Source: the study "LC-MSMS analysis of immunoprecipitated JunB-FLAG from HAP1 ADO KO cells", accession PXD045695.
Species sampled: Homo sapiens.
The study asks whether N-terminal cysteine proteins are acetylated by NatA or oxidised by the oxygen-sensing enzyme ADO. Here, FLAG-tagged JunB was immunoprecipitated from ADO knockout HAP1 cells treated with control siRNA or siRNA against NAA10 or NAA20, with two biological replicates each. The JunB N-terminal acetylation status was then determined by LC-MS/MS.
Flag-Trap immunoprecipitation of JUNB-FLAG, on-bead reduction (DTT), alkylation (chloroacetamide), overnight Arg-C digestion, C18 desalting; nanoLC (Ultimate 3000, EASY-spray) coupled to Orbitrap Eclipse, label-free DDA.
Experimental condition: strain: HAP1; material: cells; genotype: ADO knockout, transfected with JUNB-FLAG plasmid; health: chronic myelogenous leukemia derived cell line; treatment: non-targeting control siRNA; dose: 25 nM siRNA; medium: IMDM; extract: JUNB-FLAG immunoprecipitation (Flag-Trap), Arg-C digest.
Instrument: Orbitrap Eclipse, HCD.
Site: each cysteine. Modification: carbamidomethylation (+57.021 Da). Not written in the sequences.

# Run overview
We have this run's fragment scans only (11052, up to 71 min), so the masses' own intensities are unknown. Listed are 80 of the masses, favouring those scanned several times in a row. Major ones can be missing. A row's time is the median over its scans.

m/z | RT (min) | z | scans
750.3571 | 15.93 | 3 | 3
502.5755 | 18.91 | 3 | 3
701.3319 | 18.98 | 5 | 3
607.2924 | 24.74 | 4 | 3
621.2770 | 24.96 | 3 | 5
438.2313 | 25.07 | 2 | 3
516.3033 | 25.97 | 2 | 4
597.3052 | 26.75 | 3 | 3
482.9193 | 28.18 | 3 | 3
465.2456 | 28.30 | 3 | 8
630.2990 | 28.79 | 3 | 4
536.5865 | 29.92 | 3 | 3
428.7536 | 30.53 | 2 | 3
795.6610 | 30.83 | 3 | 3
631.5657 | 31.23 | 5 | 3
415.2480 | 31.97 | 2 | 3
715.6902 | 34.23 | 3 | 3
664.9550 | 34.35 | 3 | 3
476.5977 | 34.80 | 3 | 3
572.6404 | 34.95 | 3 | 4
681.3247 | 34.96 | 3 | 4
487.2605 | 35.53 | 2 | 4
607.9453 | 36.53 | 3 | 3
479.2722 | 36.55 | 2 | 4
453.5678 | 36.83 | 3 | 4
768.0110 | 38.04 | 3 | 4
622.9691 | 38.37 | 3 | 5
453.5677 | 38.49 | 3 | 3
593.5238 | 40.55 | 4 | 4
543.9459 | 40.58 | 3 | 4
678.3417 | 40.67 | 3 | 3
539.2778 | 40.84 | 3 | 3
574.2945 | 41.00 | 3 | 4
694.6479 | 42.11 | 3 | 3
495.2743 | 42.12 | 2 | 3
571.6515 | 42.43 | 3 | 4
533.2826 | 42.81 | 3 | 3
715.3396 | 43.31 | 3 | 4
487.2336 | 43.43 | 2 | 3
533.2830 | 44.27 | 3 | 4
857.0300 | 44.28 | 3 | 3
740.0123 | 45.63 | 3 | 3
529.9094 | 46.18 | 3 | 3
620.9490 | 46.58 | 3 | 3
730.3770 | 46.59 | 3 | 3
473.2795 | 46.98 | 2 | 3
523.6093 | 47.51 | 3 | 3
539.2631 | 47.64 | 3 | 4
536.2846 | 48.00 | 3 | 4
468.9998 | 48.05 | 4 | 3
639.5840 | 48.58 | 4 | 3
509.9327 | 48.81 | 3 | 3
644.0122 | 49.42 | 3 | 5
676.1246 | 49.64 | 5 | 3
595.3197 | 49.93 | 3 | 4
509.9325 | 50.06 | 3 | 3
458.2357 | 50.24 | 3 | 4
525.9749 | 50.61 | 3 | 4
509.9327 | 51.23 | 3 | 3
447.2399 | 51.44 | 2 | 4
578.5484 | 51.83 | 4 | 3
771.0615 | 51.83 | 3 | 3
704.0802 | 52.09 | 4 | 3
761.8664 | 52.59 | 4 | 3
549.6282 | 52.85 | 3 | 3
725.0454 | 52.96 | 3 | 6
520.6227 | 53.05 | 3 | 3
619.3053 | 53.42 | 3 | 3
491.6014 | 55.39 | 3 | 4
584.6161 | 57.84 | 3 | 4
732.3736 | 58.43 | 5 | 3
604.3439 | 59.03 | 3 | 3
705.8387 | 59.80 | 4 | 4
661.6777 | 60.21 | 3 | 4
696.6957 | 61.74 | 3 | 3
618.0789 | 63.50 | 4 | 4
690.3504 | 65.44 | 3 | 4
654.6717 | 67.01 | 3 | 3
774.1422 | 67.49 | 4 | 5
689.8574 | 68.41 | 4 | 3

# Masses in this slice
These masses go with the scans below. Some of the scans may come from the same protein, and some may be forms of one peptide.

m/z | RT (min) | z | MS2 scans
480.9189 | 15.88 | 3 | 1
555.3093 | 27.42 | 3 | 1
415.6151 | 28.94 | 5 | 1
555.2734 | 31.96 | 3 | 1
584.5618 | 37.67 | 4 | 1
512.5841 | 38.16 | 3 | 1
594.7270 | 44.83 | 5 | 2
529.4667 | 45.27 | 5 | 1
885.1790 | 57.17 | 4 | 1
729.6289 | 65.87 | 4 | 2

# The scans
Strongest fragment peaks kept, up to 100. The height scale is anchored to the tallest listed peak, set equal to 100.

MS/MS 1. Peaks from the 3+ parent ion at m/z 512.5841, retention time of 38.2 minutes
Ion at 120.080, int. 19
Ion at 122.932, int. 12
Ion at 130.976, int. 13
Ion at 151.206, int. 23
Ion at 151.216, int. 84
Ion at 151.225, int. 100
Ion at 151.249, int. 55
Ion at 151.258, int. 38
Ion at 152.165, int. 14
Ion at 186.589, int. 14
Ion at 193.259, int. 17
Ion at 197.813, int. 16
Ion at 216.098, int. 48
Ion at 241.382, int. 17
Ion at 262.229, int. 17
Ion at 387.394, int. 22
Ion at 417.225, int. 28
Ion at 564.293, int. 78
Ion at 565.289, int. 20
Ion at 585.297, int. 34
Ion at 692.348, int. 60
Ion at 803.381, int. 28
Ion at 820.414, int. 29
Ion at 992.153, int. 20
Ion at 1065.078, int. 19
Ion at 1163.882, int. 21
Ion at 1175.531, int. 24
Possible identities:
#1 SQLQGAMQQFNQR: 99%
Source protein: E3 ubiquitin-protein ligase Itchy homolog (ITCH, Q96J02)
Peaks accounted for:
ion	m/z
y3	417.225
y4	564.293
y5	692.348
y6	820.414
b2	216.098
b6	585.297
y6-NH3	803.381
Imm-F	120.080

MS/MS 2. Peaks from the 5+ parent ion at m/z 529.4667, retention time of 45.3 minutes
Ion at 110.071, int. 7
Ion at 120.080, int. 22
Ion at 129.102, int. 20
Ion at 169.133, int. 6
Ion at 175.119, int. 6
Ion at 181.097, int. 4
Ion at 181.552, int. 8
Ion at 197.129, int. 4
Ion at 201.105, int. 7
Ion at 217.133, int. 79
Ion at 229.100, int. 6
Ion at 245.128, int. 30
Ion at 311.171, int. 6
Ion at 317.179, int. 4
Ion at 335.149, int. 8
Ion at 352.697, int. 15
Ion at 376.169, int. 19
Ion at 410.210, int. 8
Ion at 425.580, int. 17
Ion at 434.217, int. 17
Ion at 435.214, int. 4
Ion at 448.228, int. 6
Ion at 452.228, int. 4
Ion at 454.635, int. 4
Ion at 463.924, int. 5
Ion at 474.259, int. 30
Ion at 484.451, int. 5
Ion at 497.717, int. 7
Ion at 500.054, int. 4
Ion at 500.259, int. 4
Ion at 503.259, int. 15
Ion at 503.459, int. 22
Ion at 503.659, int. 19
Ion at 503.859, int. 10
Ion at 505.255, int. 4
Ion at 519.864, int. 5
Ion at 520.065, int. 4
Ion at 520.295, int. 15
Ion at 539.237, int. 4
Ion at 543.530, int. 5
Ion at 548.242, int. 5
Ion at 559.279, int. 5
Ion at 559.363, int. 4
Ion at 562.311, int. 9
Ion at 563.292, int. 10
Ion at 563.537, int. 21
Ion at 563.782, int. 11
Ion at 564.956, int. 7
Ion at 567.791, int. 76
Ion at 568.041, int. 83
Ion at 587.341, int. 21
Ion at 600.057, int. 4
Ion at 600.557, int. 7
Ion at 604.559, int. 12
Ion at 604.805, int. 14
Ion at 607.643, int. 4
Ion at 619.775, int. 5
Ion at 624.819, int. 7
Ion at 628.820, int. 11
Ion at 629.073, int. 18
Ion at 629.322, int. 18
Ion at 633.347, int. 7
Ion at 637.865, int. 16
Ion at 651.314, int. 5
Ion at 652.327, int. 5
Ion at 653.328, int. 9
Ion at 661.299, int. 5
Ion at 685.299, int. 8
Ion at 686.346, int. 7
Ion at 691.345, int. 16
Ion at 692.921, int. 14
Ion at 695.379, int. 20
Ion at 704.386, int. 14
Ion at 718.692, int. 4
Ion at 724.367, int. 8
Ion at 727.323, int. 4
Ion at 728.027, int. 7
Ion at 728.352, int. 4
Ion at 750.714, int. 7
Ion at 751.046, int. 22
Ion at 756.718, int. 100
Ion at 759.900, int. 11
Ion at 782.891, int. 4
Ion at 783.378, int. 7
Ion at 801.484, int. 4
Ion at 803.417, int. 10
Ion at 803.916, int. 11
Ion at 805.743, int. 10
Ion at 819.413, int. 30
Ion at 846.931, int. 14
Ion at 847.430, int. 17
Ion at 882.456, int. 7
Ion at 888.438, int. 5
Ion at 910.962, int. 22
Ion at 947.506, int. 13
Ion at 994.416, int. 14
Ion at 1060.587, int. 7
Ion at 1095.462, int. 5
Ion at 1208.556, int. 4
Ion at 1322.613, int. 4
Possible identities:
#1 MPFPVNHGASSEDTLLKDAAKVCR: 99%
Source protein: Ubiquitin carboxyl-terminal hydrolase isozyme L1 (UCHL1, P09936)
Peaks accounted for:
ion	m/z
y1	175.119
y2	335.149
y3	434.217
y4	562.311
y5	633.347
y5²⁺	317.179
y6	704.386
y6²⁺	352.697
y7	819.413
y7²⁺	410.210
y8	947.506
y8²⁺	474.259
y9	1060.587
y10²⁺	587.341
y11²⁺	637.865
y11³⁺	425.580
y12²⁺	695.379
y12³⁺	463.924
y13²⁺	759.900
y14²⁺	803.417
y15²⁺	846.931
y15³⁺	564.956
y16²⁺	882.456
y17²⁺	910.962
y17³⁺	607.643
y18³⁺	653.328
y19³⁺	691.345
y20³⁺	724.367
y21³⁺	756.718
y22³⁺	805.743
y23⁵⁺	503.259
b2	229.100
b3	376.169
b13²⁺	685.299
a2	201.105
internal-PV-CO	169.133
internal-PV	197.129
internal-PF-CO	217.133
internal-PF	245.128
internal-PVN	311.171
internal-PVNH	448.228
internal-PVNHG	505.255
Imm-H	110.071
Imm-F	120.080
y23⁵⁺+i	503.459
y23⁵⁺+2i	503.659
y23⁵⁺+3i	503.859
y14²⁺+i	803.916
y15²⁺+i	847.430

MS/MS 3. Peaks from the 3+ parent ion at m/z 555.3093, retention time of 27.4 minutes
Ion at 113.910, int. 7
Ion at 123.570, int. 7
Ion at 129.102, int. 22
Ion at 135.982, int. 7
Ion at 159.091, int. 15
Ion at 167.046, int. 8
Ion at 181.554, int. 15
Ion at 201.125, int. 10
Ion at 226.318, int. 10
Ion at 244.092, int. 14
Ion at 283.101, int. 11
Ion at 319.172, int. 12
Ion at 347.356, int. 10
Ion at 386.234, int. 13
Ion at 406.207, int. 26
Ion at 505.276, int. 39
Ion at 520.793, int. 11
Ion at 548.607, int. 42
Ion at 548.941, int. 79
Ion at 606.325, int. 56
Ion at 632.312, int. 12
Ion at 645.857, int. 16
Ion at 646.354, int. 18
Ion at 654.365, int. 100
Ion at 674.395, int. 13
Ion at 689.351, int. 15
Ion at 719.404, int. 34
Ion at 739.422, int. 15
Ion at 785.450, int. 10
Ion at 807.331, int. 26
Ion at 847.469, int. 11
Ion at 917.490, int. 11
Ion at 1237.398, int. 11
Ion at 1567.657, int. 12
Possible identities:
#1 EKVKNFAQLTVSGSR: 99%
Source protein: Replication factor C subunit 4 (RFC4, P35249)
Peaks accounted for:
ion	m/z
y3	319.172
y4	406.207
y5	505.276
y6	606.325
y7	719.404
y8	847.469
y12²⁺	654.365
internal-TV	201.125

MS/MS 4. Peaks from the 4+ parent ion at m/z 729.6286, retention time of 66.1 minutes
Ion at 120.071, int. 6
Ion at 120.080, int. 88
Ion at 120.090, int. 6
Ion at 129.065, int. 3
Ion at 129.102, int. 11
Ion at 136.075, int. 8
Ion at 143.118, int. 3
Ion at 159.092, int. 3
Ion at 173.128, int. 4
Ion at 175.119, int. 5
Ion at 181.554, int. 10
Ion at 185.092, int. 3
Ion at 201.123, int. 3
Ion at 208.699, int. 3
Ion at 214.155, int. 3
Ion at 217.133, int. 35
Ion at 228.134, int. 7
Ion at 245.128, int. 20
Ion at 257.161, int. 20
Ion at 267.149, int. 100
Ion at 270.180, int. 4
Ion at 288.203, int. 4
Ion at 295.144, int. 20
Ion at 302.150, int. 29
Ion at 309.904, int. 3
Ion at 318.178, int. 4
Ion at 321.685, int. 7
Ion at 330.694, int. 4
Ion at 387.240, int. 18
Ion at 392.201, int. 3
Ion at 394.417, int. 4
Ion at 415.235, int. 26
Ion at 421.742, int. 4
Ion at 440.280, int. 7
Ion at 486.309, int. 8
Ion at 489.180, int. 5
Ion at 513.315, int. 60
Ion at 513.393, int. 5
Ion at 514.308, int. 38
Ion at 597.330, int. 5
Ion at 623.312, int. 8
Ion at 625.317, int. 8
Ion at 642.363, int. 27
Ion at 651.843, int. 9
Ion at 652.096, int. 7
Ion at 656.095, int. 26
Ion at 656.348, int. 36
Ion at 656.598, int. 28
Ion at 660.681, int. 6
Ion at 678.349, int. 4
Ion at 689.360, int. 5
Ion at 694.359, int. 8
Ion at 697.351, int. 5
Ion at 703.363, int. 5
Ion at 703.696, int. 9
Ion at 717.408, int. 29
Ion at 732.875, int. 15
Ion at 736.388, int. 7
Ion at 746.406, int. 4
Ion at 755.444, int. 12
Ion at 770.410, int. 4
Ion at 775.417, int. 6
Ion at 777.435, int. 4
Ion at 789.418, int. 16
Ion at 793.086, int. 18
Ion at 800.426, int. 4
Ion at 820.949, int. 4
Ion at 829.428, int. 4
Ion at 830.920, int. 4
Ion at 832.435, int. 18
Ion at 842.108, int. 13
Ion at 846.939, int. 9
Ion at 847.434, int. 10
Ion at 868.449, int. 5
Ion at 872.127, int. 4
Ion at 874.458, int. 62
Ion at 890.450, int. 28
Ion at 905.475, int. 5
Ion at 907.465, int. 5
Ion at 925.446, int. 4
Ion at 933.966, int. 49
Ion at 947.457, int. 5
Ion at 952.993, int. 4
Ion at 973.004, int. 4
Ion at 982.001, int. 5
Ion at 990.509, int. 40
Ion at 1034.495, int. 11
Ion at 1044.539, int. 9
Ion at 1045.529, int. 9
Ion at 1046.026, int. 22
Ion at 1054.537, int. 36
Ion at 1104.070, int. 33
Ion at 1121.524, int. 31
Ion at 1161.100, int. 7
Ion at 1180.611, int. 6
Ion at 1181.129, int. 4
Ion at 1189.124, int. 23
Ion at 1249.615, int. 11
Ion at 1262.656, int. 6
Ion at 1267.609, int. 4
Possible identities:
#1 FFPFGLVQLSSDLSKKSSDDGFPQIR: 99%
Source protein: Sialate O-acetylesterase (SIAE, Q9HAT2)
Peaks accounted for:
ion	m/z
y1	175.119
y2	288.203
y4	513.315
y4²⁺	257.161
y5²⁺	330.694
y6	717.408
y7	832.435
y8	947.457
y9	1034.495
y10	1121.524
y11	1249.615
y11²⁺	625.317
y12²⁺	689.360
y13²⁺	732.875
y14²⁺	789.418
y15²⁺	846.939
y16²⁺	890.450
y17²⁺	933.966
y18²⁺	990.509
y18³⁺	660.681
y19²⁺	1054.537
y19³⁺	703.363
y20²⁺	1104.070
y20³⁺	736.388
y22²⁺	1189.124
y22³⁺	793.086
y23²⁺	1262.656
y23³⁺	842.108
y24³⁺	874.458
y24⁴⁺	656.095
b2	295.144
b3	392.201
y17-NH3²⁺	925.446
y18-NH3²⁺	982.001
y19-H2O²⁺	1045.529
y19-NH3²⁺	1046.026
y22-NH3²⁺	1180.611
a2	267.149
internal-LS-CO	173.128
internal-LS	201.123
internal-FP-CO	217.133
internal-VQ	228.134
internal-FP	245.128
internal-GLV	270.180
internal-PFG	302.150
internal-PFGL	415.235
internal-PFGLVQ	642.363
Imm-F	120.080
y24⁴⁺+i	656.348
y24⁴⁺+2i	656.598
y19³⁺+i	703.696
y15²⁺+i	847.434

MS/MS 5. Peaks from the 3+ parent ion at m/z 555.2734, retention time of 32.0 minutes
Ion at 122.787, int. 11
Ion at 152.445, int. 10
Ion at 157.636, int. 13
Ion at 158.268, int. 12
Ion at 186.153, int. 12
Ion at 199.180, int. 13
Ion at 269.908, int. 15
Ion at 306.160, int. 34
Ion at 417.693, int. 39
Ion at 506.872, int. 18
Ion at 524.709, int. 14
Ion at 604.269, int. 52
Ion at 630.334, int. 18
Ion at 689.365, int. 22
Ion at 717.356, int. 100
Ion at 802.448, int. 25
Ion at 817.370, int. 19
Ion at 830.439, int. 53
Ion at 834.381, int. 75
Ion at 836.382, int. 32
Possible identities:
#1 RSESSGILPNTTDMR: 90%
Source protein: A-kinase anchor protein 1, mitochondrial (AKAP1, Q92667)
Peaks accounted for:
ion	m/z
y2	306.160
y7	834.381
y7²⁺	417.693
b6	604.269
b7	717.356
b8	830.439
a8	802.448

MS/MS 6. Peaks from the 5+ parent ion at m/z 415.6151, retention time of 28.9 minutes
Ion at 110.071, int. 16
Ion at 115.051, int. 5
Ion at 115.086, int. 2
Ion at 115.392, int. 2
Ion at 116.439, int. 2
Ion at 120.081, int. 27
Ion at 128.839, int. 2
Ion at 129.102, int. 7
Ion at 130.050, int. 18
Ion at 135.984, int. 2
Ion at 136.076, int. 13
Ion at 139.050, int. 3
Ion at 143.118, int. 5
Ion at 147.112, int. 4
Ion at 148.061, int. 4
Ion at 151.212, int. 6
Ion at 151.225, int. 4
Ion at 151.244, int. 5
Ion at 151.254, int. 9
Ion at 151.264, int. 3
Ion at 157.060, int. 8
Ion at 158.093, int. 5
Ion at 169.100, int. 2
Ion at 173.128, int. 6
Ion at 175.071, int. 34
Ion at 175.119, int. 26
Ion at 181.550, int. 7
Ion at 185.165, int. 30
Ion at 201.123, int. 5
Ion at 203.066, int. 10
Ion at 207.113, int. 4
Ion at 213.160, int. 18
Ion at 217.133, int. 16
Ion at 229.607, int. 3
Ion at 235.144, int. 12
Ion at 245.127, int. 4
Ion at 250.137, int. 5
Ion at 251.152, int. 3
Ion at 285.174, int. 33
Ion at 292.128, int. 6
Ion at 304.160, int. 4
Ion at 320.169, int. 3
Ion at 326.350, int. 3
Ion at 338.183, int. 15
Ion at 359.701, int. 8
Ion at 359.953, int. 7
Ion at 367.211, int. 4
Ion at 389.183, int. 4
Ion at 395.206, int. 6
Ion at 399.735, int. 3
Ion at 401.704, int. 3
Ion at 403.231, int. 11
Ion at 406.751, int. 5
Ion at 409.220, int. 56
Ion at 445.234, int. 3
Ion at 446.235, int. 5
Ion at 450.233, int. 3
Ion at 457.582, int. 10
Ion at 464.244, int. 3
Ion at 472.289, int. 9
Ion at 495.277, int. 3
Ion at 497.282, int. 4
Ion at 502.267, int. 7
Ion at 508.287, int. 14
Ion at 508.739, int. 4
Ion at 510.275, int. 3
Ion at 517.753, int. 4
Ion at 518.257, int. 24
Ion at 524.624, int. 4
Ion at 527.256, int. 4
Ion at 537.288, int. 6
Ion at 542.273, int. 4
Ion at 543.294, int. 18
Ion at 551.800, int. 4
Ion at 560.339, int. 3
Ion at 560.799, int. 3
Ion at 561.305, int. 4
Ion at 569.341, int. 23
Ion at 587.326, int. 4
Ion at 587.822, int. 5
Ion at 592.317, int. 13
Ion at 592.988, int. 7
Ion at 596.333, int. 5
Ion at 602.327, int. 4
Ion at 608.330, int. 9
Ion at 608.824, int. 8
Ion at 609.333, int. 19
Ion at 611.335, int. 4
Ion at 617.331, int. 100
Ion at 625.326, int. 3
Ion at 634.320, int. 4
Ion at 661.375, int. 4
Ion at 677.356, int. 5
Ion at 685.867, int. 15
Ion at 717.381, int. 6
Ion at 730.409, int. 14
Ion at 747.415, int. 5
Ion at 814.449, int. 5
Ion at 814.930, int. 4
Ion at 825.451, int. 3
Possible identities:
#1 DSPFGSIHPRDKQTVAYR: 99%
Source protein: Sialate O-acetylesterase (SIAE, Q9HAT2)
Peaks accounted for:
ion	m/z
y1	175.119
y2	338.183
y3	409.220
y4	508.287
y5	609.333
y11²⁺	685.867
y11³⁺	457.582
y12³⁺	495.277
y14³⁺	543.294
y15³⁺	592.317
b2	203.066
y1-NH3	158.093
y2-H2O	320.169
y10-H2O²⁺	608.330
y10-NH3²⁺	608.824
y11-NH3²⁺	677.356
a2	175.071
internal-SI-CO	173.128
internal-SI	201.123
internal-PF-CO	217.133
internal-PF	245.127
internal-IH	251.152
internal-FGS	292.128
internal-SPFG	389.183
internal-GSIH	395.206
internal-PRDK	497.282
internal-PFGSI	502.267
Imm-H	110.071
Imm-F	120.081
Imm-Y	136.076

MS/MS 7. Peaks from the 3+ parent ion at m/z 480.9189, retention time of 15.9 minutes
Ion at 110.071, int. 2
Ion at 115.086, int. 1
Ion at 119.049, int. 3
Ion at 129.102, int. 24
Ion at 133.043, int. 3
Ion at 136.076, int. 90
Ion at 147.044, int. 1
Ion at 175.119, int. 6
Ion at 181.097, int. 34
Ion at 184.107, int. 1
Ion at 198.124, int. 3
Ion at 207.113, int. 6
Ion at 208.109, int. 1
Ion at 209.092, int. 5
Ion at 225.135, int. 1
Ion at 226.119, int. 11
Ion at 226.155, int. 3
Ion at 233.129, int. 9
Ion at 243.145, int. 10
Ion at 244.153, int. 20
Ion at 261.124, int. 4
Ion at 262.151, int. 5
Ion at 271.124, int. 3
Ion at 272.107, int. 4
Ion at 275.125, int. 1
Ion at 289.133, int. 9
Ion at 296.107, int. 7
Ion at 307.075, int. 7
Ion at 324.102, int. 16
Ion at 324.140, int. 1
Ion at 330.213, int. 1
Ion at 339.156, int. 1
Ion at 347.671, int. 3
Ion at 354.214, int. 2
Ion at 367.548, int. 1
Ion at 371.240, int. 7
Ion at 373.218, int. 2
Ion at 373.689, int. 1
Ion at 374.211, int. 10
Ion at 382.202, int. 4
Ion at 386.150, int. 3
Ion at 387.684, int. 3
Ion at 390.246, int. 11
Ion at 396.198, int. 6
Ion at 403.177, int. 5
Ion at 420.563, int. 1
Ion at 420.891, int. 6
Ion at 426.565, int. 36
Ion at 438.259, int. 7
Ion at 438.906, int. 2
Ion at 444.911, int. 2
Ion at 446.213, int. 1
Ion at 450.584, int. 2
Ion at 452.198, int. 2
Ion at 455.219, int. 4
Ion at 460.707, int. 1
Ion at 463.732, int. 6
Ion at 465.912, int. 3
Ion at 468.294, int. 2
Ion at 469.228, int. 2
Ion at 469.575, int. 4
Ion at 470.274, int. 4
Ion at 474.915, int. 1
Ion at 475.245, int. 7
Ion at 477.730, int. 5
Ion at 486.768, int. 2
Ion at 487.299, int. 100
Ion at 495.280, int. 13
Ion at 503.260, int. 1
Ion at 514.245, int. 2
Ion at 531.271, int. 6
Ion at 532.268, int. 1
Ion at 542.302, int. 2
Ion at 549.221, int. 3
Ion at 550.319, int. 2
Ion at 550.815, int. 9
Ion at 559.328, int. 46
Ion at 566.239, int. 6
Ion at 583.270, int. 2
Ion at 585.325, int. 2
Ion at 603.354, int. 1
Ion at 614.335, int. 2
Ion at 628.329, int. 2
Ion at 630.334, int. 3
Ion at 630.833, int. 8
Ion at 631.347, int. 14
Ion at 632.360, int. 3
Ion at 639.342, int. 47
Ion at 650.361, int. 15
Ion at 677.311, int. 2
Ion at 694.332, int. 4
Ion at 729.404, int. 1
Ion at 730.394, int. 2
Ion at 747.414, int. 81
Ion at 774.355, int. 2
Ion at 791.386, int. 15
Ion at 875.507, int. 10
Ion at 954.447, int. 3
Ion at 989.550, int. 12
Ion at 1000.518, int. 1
Possible identities:
#1 YCKNKPYPKSR: 99%
Source protein: Large ribosomal subunit protein uL16 (RPL10, P27635) (or a close relative)
Peaks accounted for:
ion	m/z
y1	175.119
y2	262.151
y3	390.246
y4	487.299
y4²⁺	244.153
y5	650.361
y6	747.414
y6²⁺	374.211
y7	875.507
y7²⁺	438.259
y8	989.550
y8²⁺	495.280
y9²⁺	559.328
y10²⁺	639.342
y10³⁺	426.565
b2	324.102
b3	452.198
b4	566.239
b5	694.332
b5²⁺	347.671
b6	791.386
b6²⁺	396.198
b7	954.447
b7²⁺	477.730
y3-NH3	373.218
y4-NH3	470.274
y6-H2O	729.404
y6-NH3	730.394
y8-NH3²⁺	486.768
y9-H2O²⁺	550.319
y9-NH3²⁺	550.815
y10-H2O²⁺	630.334
y10-NH3²⁺	630.833
b5-NH3	677.311
b5-NH3²⁺	339.156
b6-NH3	774.355
b6-NH3²⁺	387.684
a2	296.107
prec-H2O³⁺	474.915
prec-NH3³⁺	475.245
internal-KP	226.155
internal-PY-CO	233.129
internal-KN	243.145
internal-PY	261.124
internal-CK	289.133
internal-KNK	371.240
internal-CKN	403.177
internal-KNKP	468.294
internal-NKPY	503.260
internal-CKNK	531.271
Imm-C(cam)	133.043
Imm-Y	136.076

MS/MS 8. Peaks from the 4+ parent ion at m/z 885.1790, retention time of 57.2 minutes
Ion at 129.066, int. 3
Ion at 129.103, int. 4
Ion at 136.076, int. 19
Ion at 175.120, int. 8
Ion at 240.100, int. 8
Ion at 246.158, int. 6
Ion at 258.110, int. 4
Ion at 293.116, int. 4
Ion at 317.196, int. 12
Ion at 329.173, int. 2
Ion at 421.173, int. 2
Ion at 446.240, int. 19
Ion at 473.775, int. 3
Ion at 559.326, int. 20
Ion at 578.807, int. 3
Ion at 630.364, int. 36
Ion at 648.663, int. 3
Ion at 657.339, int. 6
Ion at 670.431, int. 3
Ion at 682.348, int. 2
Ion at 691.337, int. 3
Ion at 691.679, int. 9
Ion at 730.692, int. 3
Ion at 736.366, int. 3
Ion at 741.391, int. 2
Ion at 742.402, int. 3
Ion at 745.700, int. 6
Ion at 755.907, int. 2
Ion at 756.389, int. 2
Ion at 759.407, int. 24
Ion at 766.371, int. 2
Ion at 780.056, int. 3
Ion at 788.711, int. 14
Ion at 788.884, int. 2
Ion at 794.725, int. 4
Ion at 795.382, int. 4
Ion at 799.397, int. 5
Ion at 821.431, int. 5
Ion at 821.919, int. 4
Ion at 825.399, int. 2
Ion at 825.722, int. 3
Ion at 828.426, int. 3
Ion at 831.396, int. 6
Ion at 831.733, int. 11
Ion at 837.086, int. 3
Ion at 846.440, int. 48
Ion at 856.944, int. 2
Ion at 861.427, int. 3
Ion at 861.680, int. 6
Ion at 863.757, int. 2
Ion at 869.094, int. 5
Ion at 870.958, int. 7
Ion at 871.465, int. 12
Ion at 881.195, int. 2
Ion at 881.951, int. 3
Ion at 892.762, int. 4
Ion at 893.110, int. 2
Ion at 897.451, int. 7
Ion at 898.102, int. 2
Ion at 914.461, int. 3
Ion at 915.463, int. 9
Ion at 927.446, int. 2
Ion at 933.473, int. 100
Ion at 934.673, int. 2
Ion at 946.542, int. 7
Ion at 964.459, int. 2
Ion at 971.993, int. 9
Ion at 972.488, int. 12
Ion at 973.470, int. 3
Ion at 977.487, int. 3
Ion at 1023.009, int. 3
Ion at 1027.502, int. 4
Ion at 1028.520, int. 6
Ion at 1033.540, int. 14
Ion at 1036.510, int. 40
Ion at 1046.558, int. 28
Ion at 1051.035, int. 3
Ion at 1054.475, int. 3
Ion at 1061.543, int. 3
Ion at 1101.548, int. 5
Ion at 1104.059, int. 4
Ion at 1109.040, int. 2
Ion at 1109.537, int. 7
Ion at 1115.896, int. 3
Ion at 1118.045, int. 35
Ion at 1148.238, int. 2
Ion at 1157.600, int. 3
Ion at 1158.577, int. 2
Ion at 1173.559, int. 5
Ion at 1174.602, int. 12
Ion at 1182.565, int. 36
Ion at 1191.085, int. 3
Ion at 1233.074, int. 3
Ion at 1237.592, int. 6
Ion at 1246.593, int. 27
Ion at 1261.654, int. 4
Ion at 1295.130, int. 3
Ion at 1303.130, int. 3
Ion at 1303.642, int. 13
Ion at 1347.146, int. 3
Possible identities:
#1 KKAKVDEFPLCGHMVSDEYEQLSSEALEAAR: 99%
Source protein: Large ribosomal subunit protein uL16 (RPL10, P27635)
Peaks accounted for:
ion	m/z
y1	175.120
y2	246.158
y3	317.196
y4	446.240
y5	559.326
y6	630.364
y7	759.407
y8	846.440
y9	933.473
y10	1046.558
b2²⁺	129.103
b6	670.431
b8	946.542
b8²⁺	473.775
b13²⁺	755.907
b14²⁺	821.431
b15²⁺	870.958
b17²⁺	971.993
b18²⁺	1036.510
b18³⁺	691.337
b19²⁺	1118.045
b19³⁺	745.700
b20²⁺	1182.565
b20³⁺	788.711
b21²⁺	1246.593
b21³⁺	831.396
b22²⁺	1303.130
b22³⁺	869.094
b23³⁺	898.102
y7-H2O	741.391
y8-H2O	828.426
y9-H2O	915.463
y11-NH3	1157.600
y11-H2O²⁺	578.807
b18-H2O²⁺	1027.502
b19-H2O²⁺	1109.040
b19-NH3²⁺	1109.537
b20-H2O²⁺	1173.559
b21-H2O²⁺	1237.592
internal-EQ-H2O	240.100
internal-EQ	258.110
internal-EY	293.116
internal-YEQ	421.173
Imm-Y	136.076
b21³⁺+i	831.733
b15²⁺+i	871.465
b17²⁺+i	972.488

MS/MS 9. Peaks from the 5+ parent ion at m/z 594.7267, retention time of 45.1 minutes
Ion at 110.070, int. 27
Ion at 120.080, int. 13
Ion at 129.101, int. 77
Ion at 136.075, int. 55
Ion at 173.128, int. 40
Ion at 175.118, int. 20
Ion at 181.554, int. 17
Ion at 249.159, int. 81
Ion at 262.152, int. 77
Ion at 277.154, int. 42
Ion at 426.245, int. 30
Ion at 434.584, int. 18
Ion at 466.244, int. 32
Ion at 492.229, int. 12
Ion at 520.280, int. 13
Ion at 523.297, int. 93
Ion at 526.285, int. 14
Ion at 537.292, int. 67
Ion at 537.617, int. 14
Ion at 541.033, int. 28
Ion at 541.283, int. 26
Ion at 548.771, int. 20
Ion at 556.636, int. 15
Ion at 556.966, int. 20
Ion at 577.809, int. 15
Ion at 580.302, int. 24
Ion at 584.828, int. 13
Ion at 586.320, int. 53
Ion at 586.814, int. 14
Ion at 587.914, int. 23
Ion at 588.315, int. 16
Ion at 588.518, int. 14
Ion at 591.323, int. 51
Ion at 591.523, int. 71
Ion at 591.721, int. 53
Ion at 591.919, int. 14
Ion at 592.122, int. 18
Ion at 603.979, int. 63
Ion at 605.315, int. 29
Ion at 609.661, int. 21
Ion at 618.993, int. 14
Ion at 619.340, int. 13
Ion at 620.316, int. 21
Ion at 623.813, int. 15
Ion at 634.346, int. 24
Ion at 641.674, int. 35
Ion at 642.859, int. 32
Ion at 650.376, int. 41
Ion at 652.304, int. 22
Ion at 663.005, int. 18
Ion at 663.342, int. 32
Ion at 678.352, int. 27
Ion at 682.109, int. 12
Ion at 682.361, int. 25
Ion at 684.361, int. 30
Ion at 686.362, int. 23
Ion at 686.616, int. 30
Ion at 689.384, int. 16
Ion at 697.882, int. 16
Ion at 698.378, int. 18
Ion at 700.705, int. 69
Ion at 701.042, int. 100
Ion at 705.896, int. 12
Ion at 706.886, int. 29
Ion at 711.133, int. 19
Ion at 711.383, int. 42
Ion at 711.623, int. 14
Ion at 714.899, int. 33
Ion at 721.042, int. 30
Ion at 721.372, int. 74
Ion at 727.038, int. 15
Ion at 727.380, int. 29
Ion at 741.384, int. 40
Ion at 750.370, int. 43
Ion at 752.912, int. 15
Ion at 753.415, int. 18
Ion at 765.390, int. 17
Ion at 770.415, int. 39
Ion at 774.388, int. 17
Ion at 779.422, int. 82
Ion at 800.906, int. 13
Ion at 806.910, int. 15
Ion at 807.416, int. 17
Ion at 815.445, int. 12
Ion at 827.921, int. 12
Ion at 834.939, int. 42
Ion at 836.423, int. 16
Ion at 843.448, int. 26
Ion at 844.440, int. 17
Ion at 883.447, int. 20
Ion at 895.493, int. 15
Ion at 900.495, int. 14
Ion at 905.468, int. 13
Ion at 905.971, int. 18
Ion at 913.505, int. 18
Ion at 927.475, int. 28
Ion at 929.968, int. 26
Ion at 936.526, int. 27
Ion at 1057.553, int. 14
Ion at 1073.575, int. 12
Possible identities: no peptide assigned

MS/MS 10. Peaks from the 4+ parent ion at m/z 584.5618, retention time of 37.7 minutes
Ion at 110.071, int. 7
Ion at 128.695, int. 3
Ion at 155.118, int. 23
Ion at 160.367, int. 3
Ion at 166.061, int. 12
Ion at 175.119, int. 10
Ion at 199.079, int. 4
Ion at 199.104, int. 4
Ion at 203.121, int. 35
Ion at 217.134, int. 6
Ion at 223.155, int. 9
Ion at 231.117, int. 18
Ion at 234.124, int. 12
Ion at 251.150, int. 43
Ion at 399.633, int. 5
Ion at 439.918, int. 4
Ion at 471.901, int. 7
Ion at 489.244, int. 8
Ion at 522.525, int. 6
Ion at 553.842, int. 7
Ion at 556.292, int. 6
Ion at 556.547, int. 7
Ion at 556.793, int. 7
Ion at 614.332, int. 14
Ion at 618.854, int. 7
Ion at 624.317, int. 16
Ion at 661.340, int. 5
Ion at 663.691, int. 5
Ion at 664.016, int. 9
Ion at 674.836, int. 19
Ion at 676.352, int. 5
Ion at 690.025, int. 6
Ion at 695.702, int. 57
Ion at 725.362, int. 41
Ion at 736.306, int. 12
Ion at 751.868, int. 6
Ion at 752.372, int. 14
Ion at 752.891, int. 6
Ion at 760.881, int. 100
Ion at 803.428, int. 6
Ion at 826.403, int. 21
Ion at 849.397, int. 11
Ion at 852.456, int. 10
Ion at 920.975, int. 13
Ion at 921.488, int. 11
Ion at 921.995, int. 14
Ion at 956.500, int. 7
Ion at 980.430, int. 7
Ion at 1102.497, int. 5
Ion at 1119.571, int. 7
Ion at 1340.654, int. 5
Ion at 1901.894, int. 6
Possible identities:
#1 LHPFHVIRINKMLSCAGADR: 90%
Source protein: Large ribosomal subunit protein uL16 (RPL10, P27635) (or a close relative)
Peaks accounted for:
ion	m/z
y1	175.119
y5	489.244
y7	736.306
y8	849.397
y9	980.430
y15²⁺	852.456
y16²⁺	920.975
y16³⁺	614.332
y18³⁺	695.702
y19⁴⁺	556.292
b2	251.150
a2	223.155
Imm-H	110.071
y19⁴⁺+i	556.547
y19⁴⁺+2i	556.793

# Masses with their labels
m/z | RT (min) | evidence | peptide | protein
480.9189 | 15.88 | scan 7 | YCKNKPYPKSR | RPL10 (or a close relative)
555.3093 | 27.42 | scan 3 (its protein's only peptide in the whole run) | EKVKNFAQLTVSGSR | RFC4 (rests on one peptide)
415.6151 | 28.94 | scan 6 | DSPFGSIHPRDKQTVAYR | SIAE
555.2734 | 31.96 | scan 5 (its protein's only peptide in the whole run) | RSESSGILPNTTDMR | AKAP1 (rests on one peptide)
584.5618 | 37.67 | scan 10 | LHPFHVIRINKMLSCAGADR | RPL10 (or a close relative)
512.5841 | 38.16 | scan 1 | SQLQGAMQQFNQR | ITCH
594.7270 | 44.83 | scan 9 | unknown | -
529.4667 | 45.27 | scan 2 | MPFPVNHGASSEDTLLKDAAKVCR | UCHL1
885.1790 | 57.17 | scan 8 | KKAKVDEFPLCGHMVSDEYEQLSSEALEAAR | RPL10
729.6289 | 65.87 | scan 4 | FFPFGLVQLSSDLSKKSSDDGFPQIR | SIAE

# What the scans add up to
- Scans 4 and 6: 2 peptides of Sialate O-acetylesterase (SIAE, Q9HAT2). These scans cover residues 315-340 and 370-387 of its 523 residues.
- Scans 7, 8 and 10: 3 peptides of Large ribosomal subunit protein uL16 (RPL10, P27635). These scans cover residues 11-21, 39-69 and 91-110 of its 214 residues. 2 of the peptides could also come from a close relative.